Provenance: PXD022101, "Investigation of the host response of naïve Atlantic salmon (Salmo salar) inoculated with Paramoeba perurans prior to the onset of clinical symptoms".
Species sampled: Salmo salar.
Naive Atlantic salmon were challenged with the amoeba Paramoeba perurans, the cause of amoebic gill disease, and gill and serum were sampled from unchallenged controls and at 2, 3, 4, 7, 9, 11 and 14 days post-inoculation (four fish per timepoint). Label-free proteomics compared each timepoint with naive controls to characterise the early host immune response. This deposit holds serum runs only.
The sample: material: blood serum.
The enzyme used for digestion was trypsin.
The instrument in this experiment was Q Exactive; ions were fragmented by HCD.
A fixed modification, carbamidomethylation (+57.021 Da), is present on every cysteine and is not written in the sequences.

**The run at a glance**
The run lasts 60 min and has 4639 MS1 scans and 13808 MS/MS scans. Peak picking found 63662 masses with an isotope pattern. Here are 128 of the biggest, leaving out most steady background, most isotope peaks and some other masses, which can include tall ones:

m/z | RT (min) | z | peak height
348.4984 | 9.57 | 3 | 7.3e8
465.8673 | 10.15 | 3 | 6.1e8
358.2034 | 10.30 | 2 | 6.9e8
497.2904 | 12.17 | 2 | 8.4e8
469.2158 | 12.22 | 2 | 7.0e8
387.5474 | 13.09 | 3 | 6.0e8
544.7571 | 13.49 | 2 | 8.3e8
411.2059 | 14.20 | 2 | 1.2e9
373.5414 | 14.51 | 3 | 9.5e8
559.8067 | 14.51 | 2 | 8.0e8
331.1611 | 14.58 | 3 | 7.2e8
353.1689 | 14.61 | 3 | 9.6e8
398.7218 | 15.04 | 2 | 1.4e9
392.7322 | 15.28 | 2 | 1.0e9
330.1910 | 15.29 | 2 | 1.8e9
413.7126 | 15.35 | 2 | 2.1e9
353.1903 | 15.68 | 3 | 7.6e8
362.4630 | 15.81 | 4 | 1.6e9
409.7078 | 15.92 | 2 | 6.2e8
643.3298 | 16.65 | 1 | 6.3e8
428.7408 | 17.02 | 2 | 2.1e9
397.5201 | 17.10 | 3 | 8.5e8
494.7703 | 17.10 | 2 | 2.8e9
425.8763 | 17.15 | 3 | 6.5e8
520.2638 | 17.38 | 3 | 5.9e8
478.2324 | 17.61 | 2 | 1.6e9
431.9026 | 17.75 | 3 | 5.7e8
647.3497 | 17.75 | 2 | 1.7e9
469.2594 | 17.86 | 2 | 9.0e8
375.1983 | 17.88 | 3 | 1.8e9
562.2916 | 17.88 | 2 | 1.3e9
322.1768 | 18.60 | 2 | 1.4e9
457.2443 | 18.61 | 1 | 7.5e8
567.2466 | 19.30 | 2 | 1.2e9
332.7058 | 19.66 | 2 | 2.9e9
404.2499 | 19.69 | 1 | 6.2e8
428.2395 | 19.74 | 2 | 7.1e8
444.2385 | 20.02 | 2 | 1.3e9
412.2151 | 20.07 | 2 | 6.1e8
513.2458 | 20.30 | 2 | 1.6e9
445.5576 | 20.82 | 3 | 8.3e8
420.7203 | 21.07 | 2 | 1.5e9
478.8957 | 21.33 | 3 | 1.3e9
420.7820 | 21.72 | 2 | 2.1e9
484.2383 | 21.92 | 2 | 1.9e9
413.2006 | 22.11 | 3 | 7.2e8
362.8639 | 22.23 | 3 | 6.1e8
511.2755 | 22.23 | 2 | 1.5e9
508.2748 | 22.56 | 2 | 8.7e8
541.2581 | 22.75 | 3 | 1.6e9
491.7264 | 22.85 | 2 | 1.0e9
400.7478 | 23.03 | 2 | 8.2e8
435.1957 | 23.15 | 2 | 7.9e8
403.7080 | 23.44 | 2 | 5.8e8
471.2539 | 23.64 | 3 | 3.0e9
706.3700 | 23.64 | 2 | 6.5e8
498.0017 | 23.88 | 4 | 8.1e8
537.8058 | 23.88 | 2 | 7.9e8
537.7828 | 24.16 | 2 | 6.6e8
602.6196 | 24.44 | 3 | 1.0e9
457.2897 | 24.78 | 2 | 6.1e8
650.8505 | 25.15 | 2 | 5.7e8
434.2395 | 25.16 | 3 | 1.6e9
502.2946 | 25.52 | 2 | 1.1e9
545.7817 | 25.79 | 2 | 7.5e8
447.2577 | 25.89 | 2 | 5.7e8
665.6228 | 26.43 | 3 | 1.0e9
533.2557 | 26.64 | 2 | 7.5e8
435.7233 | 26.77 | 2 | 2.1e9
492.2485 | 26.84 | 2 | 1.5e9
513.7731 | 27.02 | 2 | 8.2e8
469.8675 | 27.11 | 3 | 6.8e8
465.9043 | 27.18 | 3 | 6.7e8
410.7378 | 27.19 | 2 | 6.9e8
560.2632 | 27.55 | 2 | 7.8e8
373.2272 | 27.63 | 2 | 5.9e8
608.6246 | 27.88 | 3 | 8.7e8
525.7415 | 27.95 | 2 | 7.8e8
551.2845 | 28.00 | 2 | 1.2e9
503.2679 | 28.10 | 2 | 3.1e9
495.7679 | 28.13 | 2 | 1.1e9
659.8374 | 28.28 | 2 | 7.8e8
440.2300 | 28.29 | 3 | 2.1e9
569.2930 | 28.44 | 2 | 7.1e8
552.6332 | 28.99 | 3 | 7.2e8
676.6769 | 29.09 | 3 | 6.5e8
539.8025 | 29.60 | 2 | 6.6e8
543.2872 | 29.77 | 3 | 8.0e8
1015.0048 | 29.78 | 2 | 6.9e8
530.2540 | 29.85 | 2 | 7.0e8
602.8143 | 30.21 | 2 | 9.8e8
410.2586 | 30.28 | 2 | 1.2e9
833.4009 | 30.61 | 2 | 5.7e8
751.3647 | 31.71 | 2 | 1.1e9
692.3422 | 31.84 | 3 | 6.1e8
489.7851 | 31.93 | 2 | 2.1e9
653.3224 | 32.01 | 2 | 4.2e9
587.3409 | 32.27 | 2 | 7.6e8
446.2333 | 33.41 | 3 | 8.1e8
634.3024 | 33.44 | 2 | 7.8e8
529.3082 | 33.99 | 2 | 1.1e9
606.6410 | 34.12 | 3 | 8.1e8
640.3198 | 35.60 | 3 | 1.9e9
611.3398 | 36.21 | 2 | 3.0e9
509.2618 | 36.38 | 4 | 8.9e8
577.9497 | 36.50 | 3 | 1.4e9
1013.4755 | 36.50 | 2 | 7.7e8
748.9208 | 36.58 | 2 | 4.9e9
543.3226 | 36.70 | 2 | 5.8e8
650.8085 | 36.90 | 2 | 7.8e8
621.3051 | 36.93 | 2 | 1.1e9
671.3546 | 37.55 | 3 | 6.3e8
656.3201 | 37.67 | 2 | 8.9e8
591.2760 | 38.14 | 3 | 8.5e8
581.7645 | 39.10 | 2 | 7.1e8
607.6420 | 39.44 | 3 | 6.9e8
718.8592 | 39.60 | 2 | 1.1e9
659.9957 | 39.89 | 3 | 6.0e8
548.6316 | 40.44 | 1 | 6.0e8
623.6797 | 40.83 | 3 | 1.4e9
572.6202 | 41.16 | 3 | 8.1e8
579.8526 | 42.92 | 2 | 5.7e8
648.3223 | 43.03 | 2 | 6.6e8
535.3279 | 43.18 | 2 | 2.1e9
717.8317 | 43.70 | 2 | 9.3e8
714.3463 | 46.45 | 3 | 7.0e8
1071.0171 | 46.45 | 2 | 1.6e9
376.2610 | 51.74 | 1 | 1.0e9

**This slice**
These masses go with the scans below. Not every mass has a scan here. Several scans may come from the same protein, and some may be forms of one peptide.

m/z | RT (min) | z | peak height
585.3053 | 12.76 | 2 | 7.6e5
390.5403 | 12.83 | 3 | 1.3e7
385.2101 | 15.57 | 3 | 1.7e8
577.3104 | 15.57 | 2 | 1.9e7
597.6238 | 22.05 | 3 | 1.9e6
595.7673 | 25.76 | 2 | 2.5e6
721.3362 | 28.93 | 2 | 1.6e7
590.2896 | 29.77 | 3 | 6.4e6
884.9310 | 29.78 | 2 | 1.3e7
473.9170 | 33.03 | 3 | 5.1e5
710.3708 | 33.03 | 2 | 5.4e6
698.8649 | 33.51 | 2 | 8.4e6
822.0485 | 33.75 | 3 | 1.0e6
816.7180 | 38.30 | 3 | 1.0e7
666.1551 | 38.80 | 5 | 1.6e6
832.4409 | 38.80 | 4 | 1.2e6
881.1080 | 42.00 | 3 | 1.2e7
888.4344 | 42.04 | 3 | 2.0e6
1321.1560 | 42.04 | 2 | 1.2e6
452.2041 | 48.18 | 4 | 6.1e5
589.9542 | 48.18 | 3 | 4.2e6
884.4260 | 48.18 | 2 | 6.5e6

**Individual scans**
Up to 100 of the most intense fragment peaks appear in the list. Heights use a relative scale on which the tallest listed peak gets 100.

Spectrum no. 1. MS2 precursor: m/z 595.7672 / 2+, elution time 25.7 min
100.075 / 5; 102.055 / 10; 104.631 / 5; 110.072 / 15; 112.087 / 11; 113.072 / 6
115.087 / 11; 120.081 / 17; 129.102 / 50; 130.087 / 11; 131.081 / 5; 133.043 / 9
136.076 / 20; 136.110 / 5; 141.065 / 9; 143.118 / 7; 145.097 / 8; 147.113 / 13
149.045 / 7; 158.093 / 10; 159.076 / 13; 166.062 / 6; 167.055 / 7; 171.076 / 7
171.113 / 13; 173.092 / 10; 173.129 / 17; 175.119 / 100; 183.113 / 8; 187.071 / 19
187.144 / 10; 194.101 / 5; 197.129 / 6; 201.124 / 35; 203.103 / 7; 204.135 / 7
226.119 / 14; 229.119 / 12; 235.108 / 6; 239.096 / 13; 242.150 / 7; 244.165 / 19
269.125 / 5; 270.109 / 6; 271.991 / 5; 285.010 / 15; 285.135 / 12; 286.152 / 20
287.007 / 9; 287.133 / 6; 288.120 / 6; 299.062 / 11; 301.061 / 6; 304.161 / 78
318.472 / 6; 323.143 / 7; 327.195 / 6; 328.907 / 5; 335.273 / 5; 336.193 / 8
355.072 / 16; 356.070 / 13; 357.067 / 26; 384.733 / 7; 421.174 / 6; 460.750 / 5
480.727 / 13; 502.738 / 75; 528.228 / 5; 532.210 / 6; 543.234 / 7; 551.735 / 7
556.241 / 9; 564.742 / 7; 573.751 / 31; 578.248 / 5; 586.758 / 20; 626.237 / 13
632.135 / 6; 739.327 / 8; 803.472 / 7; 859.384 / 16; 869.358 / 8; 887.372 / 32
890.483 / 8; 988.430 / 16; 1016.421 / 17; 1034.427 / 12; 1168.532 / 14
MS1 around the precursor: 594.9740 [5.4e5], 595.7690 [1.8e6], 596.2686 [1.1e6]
Identified fragments: immonium E (102.06), immonium R-NH3 (112.09), immonium F (120.08), y1-NH3 (158.09), a2 (159.08), y1 (175.12), b2 (187.07), b3-H2O (270.11), y2-H2O (286.15), y2-NH3 (287.13), b3 (288.12), y2 (304.16), y8++ (502.74), y4 (556.24), parent-H2O++ (586.76), y5-NH3 (626.24), y6-NH3 (739.33), a8 (859.38), b8-H2O (869.36), b8 (887.37), a9 (988.43), b9 (1016.42)
Putative IDs:
  GETFLSTEER + a sodium ion in place of a proton (+21.982 Da) (site open) 0.90
Protein: Alpha-2-macroglobulin (LOC106580921, A0A1S3NRT6)

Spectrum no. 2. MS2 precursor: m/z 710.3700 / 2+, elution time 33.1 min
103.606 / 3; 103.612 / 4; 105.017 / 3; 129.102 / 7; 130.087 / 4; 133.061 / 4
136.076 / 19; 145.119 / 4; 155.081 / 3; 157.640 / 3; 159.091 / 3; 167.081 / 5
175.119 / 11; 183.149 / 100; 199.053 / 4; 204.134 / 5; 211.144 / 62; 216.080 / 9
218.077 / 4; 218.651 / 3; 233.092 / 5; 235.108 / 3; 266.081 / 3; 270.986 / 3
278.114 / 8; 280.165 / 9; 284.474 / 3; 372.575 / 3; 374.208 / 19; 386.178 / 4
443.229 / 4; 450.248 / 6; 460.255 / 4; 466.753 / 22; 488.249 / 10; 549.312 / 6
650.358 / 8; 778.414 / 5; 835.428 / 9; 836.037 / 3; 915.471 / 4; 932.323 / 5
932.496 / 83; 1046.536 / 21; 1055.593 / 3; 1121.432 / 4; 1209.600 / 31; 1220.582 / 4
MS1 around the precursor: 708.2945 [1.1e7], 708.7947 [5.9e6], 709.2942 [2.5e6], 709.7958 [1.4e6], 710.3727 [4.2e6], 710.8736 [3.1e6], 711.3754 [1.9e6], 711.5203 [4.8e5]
Identified fragments: immonium Y (136.08), int. PG (155.08), y1 (175.12), a2 (183.15), b2 (211.14), int. YN (278.11), b3 (374.21), y3 (450.25), a4 (460.26), y8++ (466.75), b4 (488.25), y4 (549.31), y5 (650.36), y6 (778.41), y7 (835.43), y8-NH3 (915.47), y8 (932.50), y9 (1046.54), y10 (1209.60)
Putative IDs:
  PIYNPGQTVQFR 0.99
Protein: Alpha-2-macroglobulin (LOC106580921, A0A1S3NRT6)

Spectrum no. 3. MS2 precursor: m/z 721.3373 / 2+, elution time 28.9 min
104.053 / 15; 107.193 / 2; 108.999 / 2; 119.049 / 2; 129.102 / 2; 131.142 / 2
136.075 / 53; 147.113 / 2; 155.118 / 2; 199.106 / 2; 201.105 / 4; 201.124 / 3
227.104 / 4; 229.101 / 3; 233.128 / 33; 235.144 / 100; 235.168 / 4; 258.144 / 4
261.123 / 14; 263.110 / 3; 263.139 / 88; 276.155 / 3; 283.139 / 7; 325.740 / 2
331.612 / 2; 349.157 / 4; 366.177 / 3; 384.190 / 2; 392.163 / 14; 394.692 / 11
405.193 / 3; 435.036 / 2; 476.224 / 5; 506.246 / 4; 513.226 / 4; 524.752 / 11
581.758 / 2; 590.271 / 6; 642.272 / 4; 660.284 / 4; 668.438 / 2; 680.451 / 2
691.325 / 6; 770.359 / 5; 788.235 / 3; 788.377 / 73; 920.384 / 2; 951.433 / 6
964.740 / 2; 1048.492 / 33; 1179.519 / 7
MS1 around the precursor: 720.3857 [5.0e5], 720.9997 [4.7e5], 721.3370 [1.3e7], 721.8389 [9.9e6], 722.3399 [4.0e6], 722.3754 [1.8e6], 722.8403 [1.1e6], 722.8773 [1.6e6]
Identified fragments: immonium M (104.05), y1-H2O (129.10), immonium Y (136.08), y1 (147.11), int. MP-CO (201.11), int. MP (229.10), int. PY-CO (233.13), a2 (235.14), y2-H2O (258.14), int. PY (261.12), b2 (263.14), y2 (276.16), int. PGQ (283.14), int. PGQT (384.19), int. MPY (392.16), y7++ (394.69), y8++ (476.22), y4 (506.25), int. PGQTE (513.23), y9++ (524.75), y10-NH3++ (581.76), y10++ (590.27), int. PGQTEE (642.27), y6 (691.33), y7 (788.38), y8 (951.43), y9 (1048.49)
Putative IDs:
  YVMPYPGQTEEK 0.99
Protein: Alpha-2-macroglobulin (LOC106580921, A0A1S3NRT6)

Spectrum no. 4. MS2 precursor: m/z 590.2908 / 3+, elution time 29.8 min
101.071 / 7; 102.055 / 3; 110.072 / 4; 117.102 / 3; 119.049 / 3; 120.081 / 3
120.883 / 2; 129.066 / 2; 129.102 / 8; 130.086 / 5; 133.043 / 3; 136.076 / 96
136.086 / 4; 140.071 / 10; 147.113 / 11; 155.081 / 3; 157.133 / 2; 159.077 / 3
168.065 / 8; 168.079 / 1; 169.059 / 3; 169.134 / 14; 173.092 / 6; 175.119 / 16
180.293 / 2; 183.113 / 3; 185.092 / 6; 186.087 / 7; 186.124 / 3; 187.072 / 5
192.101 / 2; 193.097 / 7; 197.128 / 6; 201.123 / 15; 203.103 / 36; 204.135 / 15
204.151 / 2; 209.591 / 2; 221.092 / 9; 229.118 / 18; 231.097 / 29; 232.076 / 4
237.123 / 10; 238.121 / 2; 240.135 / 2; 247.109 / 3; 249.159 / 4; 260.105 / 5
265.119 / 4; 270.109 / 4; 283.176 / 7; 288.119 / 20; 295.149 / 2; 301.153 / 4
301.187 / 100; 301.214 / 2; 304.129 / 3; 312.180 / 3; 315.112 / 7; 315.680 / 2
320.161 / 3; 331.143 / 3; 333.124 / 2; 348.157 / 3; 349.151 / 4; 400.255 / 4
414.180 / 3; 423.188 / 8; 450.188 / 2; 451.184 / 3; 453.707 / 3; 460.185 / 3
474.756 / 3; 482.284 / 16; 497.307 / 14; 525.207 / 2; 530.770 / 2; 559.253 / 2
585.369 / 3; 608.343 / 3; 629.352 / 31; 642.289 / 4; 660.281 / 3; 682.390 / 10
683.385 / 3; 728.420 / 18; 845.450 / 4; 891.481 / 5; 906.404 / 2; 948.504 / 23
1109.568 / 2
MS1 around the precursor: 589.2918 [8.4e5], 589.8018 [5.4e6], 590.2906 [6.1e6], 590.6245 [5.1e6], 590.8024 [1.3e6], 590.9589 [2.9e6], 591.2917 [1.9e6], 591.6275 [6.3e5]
Identified fragments: immonium Q (101.07), immonium E (102.06), y1-H2O (129.10), y1-NH3 (130.09), immonium C(cam) (133.04), immonium Y (136.08), y1 (147.11), int. PG (155.08), int. PV-CO (169.13), int. AT (173.09), int. GQ (186.09), y2-H2O (186.12), int. YG-CO (193.10), int. PV (197.13), a2 (201.12), y2 (204.14), int. YG (221.09), b2 (229.12), int. CA (232.08), int. TY-CO (237.12), int. TY-H2O (247.11), y5++ (249.16), int. VC (260.11), int. TY (265.12), y3-H2O (283.18), y3 (301.19), int. CAT-H2O (315.11), int. VCA (331.14), int. CAT (333.12), int. YGQ (349.15), y4 (400.26), int. EVCA (460.19), y5 (497.31), b5 (559.25), y6-NH3 (608.34), b6-H2O (642.29), y7 (682.39), y8 (845.45), b8-H2O (906.40), y10 (1109.57)
Putative IDs:
  VEVCATYTYGQPVPGK 0.99
Protein: Alpha-2-macroglobulin (LOC106580921, A0A1S3NRT6)
Likely interfering peptide: TEGYVFGLHR (2+), giving y1 (175.12), b2 (231.10), b3 (288.12), y2 (312.18), b4 (451.18), y4 (482.28), y5 (629.35), y6 (728.42), y7 (891.48), y8 (948.50)

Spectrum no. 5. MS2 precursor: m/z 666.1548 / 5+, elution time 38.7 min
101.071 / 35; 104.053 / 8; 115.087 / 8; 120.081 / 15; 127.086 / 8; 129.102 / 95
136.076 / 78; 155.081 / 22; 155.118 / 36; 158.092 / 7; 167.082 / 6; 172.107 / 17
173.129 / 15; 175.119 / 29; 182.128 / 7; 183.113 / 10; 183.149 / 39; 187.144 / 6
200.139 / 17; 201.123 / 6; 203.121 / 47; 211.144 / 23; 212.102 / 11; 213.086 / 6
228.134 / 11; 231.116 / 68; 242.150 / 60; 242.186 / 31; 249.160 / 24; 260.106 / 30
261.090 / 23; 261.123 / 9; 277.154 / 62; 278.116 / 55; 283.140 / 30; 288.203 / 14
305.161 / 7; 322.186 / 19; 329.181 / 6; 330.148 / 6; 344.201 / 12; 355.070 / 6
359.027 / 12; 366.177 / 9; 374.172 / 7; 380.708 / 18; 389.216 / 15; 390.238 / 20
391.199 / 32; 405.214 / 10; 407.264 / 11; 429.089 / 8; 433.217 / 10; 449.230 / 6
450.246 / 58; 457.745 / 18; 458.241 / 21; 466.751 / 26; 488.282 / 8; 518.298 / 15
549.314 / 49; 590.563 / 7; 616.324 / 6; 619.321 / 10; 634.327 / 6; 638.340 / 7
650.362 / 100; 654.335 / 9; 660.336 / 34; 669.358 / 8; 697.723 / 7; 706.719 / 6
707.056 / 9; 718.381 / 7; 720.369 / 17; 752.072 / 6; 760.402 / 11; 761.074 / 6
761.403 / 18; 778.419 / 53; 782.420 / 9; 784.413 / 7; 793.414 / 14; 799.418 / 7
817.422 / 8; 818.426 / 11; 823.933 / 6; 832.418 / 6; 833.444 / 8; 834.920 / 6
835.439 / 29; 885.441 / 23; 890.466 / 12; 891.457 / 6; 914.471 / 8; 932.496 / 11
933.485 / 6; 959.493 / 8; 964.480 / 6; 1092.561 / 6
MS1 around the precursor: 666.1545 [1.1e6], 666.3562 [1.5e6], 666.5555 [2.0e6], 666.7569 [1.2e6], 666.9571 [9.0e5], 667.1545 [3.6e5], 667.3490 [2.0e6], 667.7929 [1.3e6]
Against scan 2, this peptide measures about 1907.01 Da heavier. Recurring here: that scan's y1, y3, y4, y5, y6, y7, y8 and y8++.
Identified fragments: immonium Q (101.07), immonium M (104.05), immonium F (120.08), int. PG-CO (127.09), immonium Y (136.08), int. PG (155.08), y1-NH3 (158.09), int. TV-CO (173.13), y1 (175.12), int. TV-H2O (183.11), int. PI-CO (183.15), int. VQ-CO (200.14), int. TV (201.12), a2 (203.12), int. PI (211.14), int. NP (212.10), int. VQ (228.13), b2 (231.12), int. IK (242.19), int. IY-CO (249.16), int. PY (261.12), int. IY (277.15), int. PGQ (283.14), y2-NH3 (305.16), y2 (322.19), int. VQT (329.18), int. PMT (330.15), b3 (344.20), y6-H2O++ (380.71), int. KPY (389.22), int. IYN (391.20), y3-NH3 (433.22), y3 (450.25), y8-H2O++ (457.75), y8-NH3++ (458.24), y8++ (466.75), y4 (549.31), y5 (650.36), b18+++ (706.72), b18+++ M+1 (707.06), y6-H2O (760.40), b19+++ (761.07), y6 (778.42), b13++ (782.42), y7-H2O (817.42), y7 (835.44), b15++ (890.47), y8 (932.50)
Putative IDs:
  VMIKPYKPMTFVQTDKPIYNPGQTVQFR 0.99
Protein: Alpha-2-macroglobulin (LOC106580921, A0A1S3NRT6)

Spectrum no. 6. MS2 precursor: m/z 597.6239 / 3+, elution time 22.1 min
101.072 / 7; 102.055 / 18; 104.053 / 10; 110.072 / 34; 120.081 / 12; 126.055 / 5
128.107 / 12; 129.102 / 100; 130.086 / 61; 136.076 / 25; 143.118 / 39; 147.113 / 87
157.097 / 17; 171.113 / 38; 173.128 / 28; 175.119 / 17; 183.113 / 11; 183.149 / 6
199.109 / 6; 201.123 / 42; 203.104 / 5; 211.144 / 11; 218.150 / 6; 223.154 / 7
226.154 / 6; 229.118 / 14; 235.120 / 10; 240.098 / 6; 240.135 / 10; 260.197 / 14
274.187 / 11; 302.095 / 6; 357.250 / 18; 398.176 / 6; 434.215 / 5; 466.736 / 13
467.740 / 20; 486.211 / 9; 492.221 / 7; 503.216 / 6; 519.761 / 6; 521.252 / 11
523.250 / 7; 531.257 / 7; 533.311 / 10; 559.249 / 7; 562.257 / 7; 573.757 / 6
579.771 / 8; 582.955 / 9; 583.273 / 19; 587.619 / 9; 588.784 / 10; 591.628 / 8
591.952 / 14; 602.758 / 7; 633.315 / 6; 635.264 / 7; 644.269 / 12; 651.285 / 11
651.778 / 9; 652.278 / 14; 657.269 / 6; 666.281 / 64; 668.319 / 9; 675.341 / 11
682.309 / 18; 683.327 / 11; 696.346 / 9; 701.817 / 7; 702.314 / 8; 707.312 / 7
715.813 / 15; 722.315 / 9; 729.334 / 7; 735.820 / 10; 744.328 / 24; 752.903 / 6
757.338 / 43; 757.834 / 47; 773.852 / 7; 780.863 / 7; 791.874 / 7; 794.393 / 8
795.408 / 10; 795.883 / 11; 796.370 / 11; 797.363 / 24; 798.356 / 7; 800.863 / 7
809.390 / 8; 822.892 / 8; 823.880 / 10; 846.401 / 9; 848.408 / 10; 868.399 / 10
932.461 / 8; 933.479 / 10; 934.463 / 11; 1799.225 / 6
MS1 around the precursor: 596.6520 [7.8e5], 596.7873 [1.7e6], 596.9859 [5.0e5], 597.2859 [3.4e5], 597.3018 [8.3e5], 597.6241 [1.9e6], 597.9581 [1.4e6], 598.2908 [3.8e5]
Identified fragments: immonium Q (101.07), immonium E (102.06), immonium H (110.07), y1-H2O (129.10), y1-NH3 (130.09), y1 (147.11), a2 (173.13), b2-H2O (183.11), b2 (201.12), y2 (260.20), y7-H2O++ (398.18), parent-H2O+++ (591.63), parent-NH3+++ (591.95), b13-H2O++ (657.27), b13++ (666.28), y13++ (682.31), b14-NH3++ (707.31), b14++ (715.81), b15-H2O++ (757.34), b15-NH3++ (757.83), y15++ (795.88), b16++ (822.89), y16++ (846.40)
Putative IDs:
  VTVQHGSPATEGEVTLK plus a calcium ion in place of two protons (+37.947 Da), site not determined 0.40
Protein: Alpha-2-macroglobulin (LOC106580921, A0A1S3NRT6), if the peptide is right

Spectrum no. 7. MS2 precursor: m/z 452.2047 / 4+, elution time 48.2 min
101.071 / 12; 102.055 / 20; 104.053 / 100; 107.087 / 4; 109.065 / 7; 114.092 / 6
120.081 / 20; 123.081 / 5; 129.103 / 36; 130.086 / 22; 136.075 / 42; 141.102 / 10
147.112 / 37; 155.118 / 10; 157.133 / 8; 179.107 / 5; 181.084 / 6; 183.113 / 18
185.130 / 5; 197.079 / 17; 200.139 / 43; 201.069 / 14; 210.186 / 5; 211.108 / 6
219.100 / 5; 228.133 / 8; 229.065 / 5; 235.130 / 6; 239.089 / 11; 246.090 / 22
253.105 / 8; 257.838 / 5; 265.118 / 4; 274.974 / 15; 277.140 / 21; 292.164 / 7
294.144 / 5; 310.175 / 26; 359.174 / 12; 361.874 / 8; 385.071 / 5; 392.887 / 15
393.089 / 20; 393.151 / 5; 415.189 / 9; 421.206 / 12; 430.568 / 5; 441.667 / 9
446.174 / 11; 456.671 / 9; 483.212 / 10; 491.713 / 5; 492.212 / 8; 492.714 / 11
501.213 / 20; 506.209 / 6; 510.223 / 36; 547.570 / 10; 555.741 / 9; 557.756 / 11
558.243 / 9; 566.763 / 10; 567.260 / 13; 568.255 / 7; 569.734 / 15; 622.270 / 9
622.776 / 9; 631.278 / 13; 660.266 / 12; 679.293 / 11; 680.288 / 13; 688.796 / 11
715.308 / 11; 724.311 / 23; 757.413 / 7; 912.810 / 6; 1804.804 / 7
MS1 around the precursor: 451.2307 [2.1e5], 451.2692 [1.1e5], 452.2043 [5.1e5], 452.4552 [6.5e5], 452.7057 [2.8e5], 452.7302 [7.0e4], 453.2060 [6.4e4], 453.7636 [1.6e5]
Identified fragments: none
Putative IDs: unknown

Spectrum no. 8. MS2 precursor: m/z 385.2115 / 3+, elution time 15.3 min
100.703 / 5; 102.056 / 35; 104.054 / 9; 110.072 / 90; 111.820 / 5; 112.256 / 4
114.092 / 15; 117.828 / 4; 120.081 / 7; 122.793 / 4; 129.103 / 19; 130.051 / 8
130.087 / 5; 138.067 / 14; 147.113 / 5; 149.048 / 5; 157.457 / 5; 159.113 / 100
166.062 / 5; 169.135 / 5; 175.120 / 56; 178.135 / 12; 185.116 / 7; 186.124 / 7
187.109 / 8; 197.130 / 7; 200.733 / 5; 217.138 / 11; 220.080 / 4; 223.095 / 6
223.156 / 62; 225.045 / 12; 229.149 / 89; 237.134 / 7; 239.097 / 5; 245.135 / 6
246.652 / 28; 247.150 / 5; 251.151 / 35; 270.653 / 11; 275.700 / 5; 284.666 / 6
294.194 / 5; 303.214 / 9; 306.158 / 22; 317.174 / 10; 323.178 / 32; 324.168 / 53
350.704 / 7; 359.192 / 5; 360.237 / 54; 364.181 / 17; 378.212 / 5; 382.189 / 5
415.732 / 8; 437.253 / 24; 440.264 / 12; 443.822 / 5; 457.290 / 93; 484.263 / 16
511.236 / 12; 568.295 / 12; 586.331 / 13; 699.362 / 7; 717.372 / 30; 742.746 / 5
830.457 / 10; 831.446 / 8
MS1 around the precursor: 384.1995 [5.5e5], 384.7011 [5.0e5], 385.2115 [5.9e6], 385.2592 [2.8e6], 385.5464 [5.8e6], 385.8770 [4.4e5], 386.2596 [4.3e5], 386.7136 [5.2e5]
Identified fragments: immonium E (102.06), immonium M (104.05), immonium H (110.07), a2 (159.11), y1 (175.12), int. GK (186.12), b2 (187.11), int. IM-CO (217.14), int. HI-CO (223.16), y4++ (229.15), int. VH (237.13), int. IM (245.14), int. HI (251.15), y5-H2O++ (284.67), y2 (303.21), b3-H2O (306.16), y8+++ (323.18), b3 (324.17), y6++ (359.19), y3 (360.24), int. HIM (382.19), y7++ (415.73), b4 (437.25), y4-NH3 (440.26), y4 (457.29), y8++ (484.26), int. HIME (511.24), b5 (568.30), y5 (586.33), y6-H2O (699.36), y6 (717.37), y7 (830.46)
Putative IDs:
  SVHIMEPGKR 0.90
Protein: Alpha-2-macroglobulin (LOC106580921, A0A1S3NRT6)

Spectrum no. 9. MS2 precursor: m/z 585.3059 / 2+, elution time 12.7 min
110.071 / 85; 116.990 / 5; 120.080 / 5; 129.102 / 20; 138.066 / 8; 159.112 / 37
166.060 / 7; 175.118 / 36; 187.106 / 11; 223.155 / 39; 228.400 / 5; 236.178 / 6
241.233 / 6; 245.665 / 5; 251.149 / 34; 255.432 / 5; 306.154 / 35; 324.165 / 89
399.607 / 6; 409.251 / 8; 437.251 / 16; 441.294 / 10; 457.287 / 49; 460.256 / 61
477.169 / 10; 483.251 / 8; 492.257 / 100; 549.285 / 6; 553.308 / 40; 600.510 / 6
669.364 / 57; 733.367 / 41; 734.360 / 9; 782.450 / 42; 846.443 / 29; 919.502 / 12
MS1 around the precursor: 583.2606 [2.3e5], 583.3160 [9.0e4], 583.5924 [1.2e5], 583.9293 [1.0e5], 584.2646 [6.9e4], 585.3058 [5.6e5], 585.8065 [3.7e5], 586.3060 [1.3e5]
Against scan 8, this peptide measures about 15.98 Da heavier. Shared peaks include that scan's b2, b3, b4, y1 and y4. Moved by the same mass, divided by the ion's charge: that scan's y6 to 733.37, y7 to 846.44, y8++ to 492.26.
Identified fragments: immonium H (110.07), a2 (159.11), y1 (175.12), b2 (187.11), int. HI-CO (223.16), int. HI (251.15), b3-H2O (306.15), b3 (324.17), b4 (437.25), y4 (457.29), y8-CH4SO++ (460.26), y8-H2O++ (483.25), y8++ (492.26), parent-CH4SO++ (553.31), y6-CH4SO (669.36), y6 (733.37), y7-CH4SO (782.45), y7 (846.44), y8-CH4SO (919.50)
Putative IDs:
  SVHIM[Oxidation]EPGKR 0.99
Protein: Alpha-2-macroglobulin (LOC106580921, A0A1S3NRT6)

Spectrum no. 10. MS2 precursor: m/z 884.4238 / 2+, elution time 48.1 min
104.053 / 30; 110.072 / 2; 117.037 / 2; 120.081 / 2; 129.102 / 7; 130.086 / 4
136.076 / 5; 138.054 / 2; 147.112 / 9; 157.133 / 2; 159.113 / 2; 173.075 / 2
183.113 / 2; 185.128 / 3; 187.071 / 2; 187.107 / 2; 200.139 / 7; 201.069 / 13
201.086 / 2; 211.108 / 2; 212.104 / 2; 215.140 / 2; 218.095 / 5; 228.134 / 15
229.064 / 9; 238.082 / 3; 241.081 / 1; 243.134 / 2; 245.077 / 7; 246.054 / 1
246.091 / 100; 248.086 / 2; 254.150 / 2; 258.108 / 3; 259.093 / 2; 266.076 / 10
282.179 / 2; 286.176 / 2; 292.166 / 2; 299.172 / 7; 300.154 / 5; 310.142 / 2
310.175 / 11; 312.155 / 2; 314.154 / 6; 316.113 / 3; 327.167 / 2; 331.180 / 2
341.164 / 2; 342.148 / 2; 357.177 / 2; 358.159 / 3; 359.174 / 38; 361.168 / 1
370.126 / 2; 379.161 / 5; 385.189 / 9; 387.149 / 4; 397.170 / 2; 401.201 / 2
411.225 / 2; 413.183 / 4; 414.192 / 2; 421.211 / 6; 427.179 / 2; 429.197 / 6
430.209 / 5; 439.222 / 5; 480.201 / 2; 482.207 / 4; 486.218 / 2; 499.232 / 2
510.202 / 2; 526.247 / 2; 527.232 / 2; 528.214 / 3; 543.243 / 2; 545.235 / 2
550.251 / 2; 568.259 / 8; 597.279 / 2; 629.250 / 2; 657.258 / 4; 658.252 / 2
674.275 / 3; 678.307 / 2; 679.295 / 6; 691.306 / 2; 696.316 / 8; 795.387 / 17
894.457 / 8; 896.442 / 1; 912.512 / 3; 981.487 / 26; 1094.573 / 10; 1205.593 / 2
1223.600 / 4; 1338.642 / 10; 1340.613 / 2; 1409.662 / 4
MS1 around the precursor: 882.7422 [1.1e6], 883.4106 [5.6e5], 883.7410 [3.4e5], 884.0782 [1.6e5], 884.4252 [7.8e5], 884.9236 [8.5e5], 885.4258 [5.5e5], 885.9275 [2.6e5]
Identified fragments: immonium M (104.05), y1-H2O (129.10), y1-NH3 (130.09), immonium Y (136.08), y1 (147.11), int. LA-CO (157.13), int. SV-CO (159.11), int. LA (185.13), int. AD (187.07), int. SV (187.11), int. NL-CO (200.14), int. EI-CO (215.14), a2 (218.10), int. NL (228.13), b2-NH3 (229.06), int. EE-H2O (241.08), int. EI (243.13), int. DE (245.08), b2 (246.09), int. QE (258.11), int. EE (259.09), int. SVV (286.18), y2-H2O (292.17), int. NLA (299.17), int. LAD (300.15), y2 (310.18), int. ADE (316.11), a3 (331.18), b3-H2O (341.16), b3-NH3 (342.15), int. VQE (357.18), int. DEI (358.16), b3 (359.17), int. QEE (387.15), b4-NH3 (413.18), y3-H2O (421.21), int. LADE (429.20), b4 (430.21), y3 (439.22), int. VQEE (486.22), b5-H2O (527.23), b5-NH3 (528.21), b5 (545.24), y4-H2O (550.25), y4 (568.26), b6-NH3 (657.26), b6 (674.28), y5-H2O (678.31), y5-NH3 (679.30), y5 (696.32), y6 (795.39), y7 (894.46), y8 (981.49), y9 (1094.57), y10-H2O (1205.59), y10 (1223.60), y11 (1338.64), y12 (1409.66)
Putative IDs:
  MNLADEISVVQEEYK 0.99
Protein: Alpha-2-macroglobulin (LOC106580921, A0A1S3NRT6)

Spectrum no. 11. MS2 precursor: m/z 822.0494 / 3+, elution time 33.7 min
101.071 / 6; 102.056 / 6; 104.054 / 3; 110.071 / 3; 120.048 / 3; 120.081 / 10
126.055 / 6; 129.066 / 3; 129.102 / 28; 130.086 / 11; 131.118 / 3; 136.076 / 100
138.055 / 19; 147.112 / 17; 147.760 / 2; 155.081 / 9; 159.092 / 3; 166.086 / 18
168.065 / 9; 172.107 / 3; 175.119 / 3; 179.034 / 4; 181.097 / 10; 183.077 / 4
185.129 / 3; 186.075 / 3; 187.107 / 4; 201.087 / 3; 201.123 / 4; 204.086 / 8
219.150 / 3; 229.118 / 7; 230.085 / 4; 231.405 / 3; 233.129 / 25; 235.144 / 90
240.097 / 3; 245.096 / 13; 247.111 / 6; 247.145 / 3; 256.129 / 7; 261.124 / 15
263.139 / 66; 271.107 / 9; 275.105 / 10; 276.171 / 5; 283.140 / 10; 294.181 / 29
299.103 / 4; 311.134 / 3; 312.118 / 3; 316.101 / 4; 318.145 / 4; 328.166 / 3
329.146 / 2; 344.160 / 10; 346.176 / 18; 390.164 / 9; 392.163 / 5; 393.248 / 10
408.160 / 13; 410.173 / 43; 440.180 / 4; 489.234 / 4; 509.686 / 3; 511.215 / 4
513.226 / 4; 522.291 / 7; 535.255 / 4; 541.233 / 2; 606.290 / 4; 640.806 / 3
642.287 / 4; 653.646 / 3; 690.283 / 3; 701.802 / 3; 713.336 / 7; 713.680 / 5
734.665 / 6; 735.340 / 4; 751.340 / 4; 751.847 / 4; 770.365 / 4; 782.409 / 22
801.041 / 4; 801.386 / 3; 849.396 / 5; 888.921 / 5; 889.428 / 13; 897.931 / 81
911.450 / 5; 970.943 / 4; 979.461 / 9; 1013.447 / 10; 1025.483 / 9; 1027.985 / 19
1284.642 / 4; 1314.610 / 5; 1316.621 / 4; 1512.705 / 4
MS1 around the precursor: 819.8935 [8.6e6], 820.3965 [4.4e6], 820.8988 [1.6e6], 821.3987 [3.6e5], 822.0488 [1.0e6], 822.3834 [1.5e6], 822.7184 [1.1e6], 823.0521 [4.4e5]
Identified fragments: immonium Q (101.07), immonium E (102.06), immonium M (104.05), immonium F (120.08), y1-H2O (129.10), y1-NH3 (130.09), immonium Y (136.08), y1 (147.11), int. PG (155.08), int. EV-CO (201.12), int. VF-CO (219.15), int. EV (229.12), int. PY-CO (233.13), a2 (235.14), int. M[Oxidation]P (245.10), int. VM[Oxidation] (247.11), int. VF (247.15), int. PY (261.12), b2 (263.14), y2-H2O (276.17), int. PGQ (283.14), y2 (294.18), int. YPG (318.15), int. VM[Oxidation]P (344.16), b3-CH4SO (346.18), int. EPY (390.16), b3-H2O (392.16), y3 (393.25), int. M[Oxidation]PY (408.16), b3 (410.17), int. PYEV (489.23), int. PGQTE (513.23), y4 (522.29), b5-CH4SO (606.29), y6 (782.41), y14++ (849.40), y15-H2O++ (888.92), y15++ (897.93), y7 (911.45), y16-NH3++ (970.94), y16++ (979.46), y8 (1025.48), y17++ (1027.99), y12 (1512.71)
Putative IDs:
  YVM[Oxidation]PYPGQTEEKNEPYEVFK 0.99
Protein: Alpha-2-macroglobulin (LOC106580921, A0A1S3NRT6)

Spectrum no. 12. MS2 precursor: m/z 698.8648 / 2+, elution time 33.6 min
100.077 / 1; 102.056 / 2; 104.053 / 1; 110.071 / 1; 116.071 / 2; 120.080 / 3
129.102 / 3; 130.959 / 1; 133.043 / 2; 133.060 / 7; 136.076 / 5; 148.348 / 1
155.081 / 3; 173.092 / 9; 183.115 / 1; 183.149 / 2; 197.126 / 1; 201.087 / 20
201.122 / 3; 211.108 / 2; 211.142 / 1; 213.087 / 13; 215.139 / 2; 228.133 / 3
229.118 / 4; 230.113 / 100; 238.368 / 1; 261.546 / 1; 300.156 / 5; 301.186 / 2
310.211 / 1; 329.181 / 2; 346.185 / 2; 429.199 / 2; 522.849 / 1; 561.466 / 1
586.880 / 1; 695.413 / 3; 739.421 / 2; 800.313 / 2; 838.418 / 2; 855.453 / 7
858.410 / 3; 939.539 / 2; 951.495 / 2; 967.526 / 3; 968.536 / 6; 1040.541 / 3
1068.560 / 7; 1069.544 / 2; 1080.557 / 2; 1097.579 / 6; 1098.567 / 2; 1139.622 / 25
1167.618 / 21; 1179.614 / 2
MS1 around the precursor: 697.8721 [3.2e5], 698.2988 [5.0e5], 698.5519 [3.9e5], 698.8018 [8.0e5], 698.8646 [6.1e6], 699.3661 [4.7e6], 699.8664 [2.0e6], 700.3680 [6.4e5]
Identified fragments: immonium E (102.06), immonium C(cam) (133.04), y1 (133.06), a2 (173.09), int. PL-CO (183.15), b2 (201.09), int. EV-CO (201.12), int. EV-H2O (211.11), int. PL (211.14), y2-NH3 (213.09), int. EV (229.12), y2 (230.11), b3 (300.16), int. PLV (310.21), y3 (329.18), b4 (429.20), y6 (695.41), y7-NH3 (838.42), y7 (855.45), b7 (858.41), y8-NH3 (951.50), y8 (968.54), b9 (1068.56), y9-NH3 (1080.56), y9 (1097.58), a10 (1139.62), b10 (1167.62), y10-NH3 (1179.61)
Putative IDs:
  AEVELCRPLVPN 0.99
Protein: Alpha-2-macroglobulin (LOC106580921, A0A1S3NRT6)

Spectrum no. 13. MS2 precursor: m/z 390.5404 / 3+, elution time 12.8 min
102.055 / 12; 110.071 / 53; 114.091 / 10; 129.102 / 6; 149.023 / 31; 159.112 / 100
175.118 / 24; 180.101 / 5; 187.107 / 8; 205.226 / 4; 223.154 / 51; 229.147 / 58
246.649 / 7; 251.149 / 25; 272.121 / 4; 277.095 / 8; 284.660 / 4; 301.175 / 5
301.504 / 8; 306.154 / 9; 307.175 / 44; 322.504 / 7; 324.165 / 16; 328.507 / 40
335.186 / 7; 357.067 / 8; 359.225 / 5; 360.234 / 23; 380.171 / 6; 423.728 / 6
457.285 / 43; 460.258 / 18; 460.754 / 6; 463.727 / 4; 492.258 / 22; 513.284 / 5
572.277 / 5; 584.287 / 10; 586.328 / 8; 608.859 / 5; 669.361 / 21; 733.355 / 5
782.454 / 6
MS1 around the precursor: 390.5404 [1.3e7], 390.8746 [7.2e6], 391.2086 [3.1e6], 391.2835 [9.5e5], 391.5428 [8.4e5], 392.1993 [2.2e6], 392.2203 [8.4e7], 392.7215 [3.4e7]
Same neutral mass as scan 9, in a different charge state and at about the same time. The peaks in common include scan 9's b2, b3, y1, y4, y6 and y8++.
Identified fragments: immonium E (102.06), immonium H (110.07), a2 (159.11), y1 (175.12), b2 (187.11), int. HI-CO (223.15), y4++ (229.15), int. HI (251.15), y5-H2O++ (284.66), b3-H2O (306.15), b3 (324.17), y8+++ (328.51), y3 (360.23), y7++ (423.73), y4 (457.29), y8-CH4SO++ (460.26), y8++ (492.26), b5 (584.29), y5 (586.33), y6-CH4SO (669.36), y6 (733.36), y7-CH4SO (782.45)
Putative IDs:
  SVHIM[Oxidation]EPGKR 0.99
Protein: Alpha-2-macroglobulin (LOC106580921, A0A1S3NRT6)

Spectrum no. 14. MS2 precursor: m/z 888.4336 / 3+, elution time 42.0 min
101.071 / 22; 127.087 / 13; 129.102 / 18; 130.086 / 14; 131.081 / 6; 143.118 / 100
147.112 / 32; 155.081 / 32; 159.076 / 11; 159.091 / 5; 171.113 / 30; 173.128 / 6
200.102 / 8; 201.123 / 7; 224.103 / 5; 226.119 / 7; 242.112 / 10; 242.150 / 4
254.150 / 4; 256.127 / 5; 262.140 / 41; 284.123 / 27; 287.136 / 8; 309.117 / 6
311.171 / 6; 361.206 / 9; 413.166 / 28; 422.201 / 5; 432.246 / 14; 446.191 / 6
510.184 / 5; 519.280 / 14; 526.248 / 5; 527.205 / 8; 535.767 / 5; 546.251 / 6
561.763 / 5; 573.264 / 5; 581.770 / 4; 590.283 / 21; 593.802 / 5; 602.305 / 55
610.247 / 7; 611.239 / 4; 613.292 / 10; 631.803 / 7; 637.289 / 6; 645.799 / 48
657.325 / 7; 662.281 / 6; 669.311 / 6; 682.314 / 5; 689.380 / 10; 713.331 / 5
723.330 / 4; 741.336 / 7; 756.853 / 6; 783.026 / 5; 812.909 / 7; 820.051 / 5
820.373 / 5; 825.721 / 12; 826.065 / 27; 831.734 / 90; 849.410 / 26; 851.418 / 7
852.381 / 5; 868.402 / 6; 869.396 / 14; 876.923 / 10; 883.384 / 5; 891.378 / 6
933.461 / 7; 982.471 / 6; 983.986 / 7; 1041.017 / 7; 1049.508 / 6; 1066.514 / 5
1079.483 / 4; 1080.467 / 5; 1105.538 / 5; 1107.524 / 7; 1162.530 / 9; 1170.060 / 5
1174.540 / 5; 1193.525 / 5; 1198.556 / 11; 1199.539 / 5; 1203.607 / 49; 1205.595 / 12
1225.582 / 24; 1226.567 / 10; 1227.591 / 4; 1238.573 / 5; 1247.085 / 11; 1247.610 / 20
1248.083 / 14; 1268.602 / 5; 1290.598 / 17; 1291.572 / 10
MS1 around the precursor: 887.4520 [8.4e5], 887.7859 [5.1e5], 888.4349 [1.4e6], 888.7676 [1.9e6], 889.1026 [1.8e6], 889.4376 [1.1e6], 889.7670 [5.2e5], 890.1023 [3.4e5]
Identified fragments: none
Putative IDs: unidentified

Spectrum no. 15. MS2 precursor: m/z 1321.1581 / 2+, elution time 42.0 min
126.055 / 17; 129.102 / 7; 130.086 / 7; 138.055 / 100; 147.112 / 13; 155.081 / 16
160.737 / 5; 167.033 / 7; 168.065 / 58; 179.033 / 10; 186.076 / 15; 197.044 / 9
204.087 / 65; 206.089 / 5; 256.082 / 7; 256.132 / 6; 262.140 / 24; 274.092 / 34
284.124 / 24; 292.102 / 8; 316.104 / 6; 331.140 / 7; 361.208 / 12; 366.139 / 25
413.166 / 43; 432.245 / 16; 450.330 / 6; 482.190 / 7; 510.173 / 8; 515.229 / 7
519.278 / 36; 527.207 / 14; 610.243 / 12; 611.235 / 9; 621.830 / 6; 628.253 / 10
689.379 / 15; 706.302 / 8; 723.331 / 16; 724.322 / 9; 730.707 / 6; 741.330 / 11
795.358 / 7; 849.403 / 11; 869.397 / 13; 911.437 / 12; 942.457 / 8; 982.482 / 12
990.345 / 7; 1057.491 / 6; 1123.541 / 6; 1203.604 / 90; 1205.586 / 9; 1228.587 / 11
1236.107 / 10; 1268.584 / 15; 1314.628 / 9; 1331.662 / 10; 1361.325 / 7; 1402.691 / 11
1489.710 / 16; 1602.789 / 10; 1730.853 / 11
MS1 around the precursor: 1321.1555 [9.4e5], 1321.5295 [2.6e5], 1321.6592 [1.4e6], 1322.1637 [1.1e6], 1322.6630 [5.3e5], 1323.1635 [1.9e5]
Identified fragments: y1-H2O (129.10), y1-NH3 (130.09), y1 (147.11), y2 (262.14), int. PGE (284.12), int. LCG (331.14), y3 (361.21), int. PGEE (413.17), y4 (432.25), int. PGSLC (515.23), y5 (519.28), int. PGEEN (527.21), int. PGEENT (628.25), y7 (689.38), y8 (849.40), b9 (911.44), y12 (1203.60), y24++ (1236.11), y13-NH3 (1314.63), y13 (1331.66), y14 (1402.69), y15 (1489.71), y16 (1602.79), y17 (1730.85)
Putative IDs:
  AVPGEENTLQLSAQPGSLCGLSAVDK 0.99
Protein: Alpha-2-macroglobulin (LOC106580921, A0A1S3NRT6)

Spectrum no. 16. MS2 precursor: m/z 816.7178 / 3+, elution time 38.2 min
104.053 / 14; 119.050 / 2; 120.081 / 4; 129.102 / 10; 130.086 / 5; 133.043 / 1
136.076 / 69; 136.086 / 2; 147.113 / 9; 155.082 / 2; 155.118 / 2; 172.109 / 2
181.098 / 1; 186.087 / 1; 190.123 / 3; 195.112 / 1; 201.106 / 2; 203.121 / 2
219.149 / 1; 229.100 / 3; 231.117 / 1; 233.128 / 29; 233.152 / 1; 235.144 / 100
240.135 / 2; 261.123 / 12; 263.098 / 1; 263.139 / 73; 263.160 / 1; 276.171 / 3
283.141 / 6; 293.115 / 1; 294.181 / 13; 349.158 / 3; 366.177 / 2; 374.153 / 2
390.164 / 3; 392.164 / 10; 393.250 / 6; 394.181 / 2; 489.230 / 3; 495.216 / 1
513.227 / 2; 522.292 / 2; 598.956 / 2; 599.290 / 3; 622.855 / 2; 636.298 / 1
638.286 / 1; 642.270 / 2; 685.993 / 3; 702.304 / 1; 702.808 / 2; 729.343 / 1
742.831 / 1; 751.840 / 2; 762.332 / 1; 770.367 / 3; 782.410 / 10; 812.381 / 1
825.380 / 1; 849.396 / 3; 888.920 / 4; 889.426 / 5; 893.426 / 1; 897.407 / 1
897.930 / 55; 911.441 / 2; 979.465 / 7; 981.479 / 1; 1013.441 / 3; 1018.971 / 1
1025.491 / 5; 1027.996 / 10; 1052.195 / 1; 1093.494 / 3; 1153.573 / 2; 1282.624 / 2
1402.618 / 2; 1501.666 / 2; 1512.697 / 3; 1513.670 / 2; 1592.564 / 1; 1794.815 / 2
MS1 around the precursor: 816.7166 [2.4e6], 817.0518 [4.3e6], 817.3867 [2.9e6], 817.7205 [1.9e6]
Relative to scan 11, this peptide measures about 15.99 Da lighter. Recurring here: that scan's y6, y7, y8, y12, y14++, y15++, y16++ and y17++. Moved by the same mass: scan 11's b3 to 394.18.
Identified fragments: immonium M (104.05), immonium F (120.08), y1-H2O (129.10), y1-NH3 (130.09), immonium Y (136.08), y1 (147.11), int. PG (155.08), int. GQ (186.09), int. MP-CO (201.11), int. VM-CO (203.12), int. MP (229.10), int. VM (231.12), int. PY-CO (233.13), a2 (235.14), int. PY (261.12), b2 (263.14), y2-H2O (276.17), int. PGQ (283.14), int. YE (293.12), y2 (294.18), int. EPY (390.16), int. MPY (392.16), y3 (393.25), b3 (394.18), int. PYEV (489.23), int. PGQTE (513.23), y4 (522.29), int. PYEVF (636.30), int. PGQTEE (642.27), y18+++ (729.34), y6 (782.41), y13-NH3++ (812.38), y14++ (849.40), y15-H2O++ (888.92), y15-NH3++ (889.43), y7-H2O (893.43), y15++ (897.93), y7 (911.44), y16++ (979.47), y17-H2O++ (1018.97), y8 (1025.49), y17++ (1028.00), y18++ (1093.49), y9 (1153.57), y10 (1282.62), y12 (1512.70)
Putative IDs:
  YVMPYPGQTEEKNEPYEVFK 0.99
Protein: Alpha-2-macroglobulin (LOC106580921, A0A1S3NRT6)

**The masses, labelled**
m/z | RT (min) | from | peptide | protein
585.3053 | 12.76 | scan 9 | SVHIM[Oxidation]EPGKR | Alpha-2-macroglobulin (A0A1S3NRT6)
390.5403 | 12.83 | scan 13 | SVHIM[Oxidation]EPGKR | Alpha-2-macroglobulin (A0A1S3NRT6)
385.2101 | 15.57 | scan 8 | SVHIMEPGKR | Alpha-2-macroglobulin (A0A1S3NRT6)
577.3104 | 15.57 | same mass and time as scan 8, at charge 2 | SVHIMEPGKR | Alpha-2-macroglobulin (A0A1S3NRT6)
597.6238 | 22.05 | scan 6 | VTVQHGSPATEGEVTLK with a calcium ion in place of two protons (+37.947 Da); the site is not settled (only a guess) | Alpha-2-macroglobulin (A0A1S3NRT6), if the peptide is right
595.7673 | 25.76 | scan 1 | GETFLSTEER and a sodium ion in place of a proton (+21.982 Da), position not fixed by the fragments | Alpha-2-macroglobulin (A0A1S3NRT6)
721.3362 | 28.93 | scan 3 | YVMPYPGQTEEK | Alpha-2-macroglobulin (A0A1S3NRT6)
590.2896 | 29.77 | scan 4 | VEVCATYTYGQPVPGK | Alpha-2-macroglobulin (A0A1S3NRT6)
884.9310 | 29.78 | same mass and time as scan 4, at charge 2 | VEVCATYTYGQPVPGK | Alpha-2-macroglobulin (A0A1S3NRT6)
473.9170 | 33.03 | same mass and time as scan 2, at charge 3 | PIYNPGQTVQFR | Alpha-2-macroglobulin (A0A1S3NRT6)
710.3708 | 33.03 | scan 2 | PIYNPGQTVQFR | Alpha-2-macroglobulin (A0A1S3NRT6)
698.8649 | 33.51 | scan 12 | AEVELCRPLVPN | Alpha-2-macroglobulin (A0A1S3NRT6)
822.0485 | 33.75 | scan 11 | YVM[Oxidation]PYPGQTEEKNEPYEVFK | Alpha-2-macroglobulin (A0A1S3NRT6)
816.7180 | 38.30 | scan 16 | YVMPYPGQTEEKNEPYEVFK | Alpha-2-macroglobulin (A0A1S3NRT6)
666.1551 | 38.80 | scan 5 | VMIKPYKPMTFVQTDKPIYNPGQTVQFR | Alpha-2-macroglobulin (A0A1S3NRT6)
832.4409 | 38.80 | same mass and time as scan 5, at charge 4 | VMIKPYKPMTFVQTDKPIYNPGQTVQFR | Alpha-2-macroglobulin (A0A1S3NRT6)
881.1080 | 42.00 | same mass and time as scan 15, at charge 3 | AVPGEENTLQLSAQPGSLCGLSAVDK | Alpha-2-macroglobulin (A0A1S3NRT6)
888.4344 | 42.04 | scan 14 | not assigned | -
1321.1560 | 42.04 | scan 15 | AVPGEENTLQLSAQPGSLCGLSAVDK | Alpha-2-macroglobulin (A0A1S3NRT6)
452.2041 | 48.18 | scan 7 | not assigned | -
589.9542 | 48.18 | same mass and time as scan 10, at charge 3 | MNLADEISVVQEEYK | Alpha-2-macroglobulin (A0A1S3NRT6)
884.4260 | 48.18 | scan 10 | MNLADEISVVQEEYK | Alpha-2-macroglobulin (A0A1S3NRT6)

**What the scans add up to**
- Scans 1, 2, 3, 4, 5, 8, 9, 10, 11, 12, 13, 15 and 16: 10 peptides of Alpha-2-macroglobulin (LOC106580921, A0A1S3NRT6). These scans cover residues 107-116, 118-145, 230-272, 593-628 and 664-683 of its 1461 residues. Scan 6 may belong here too.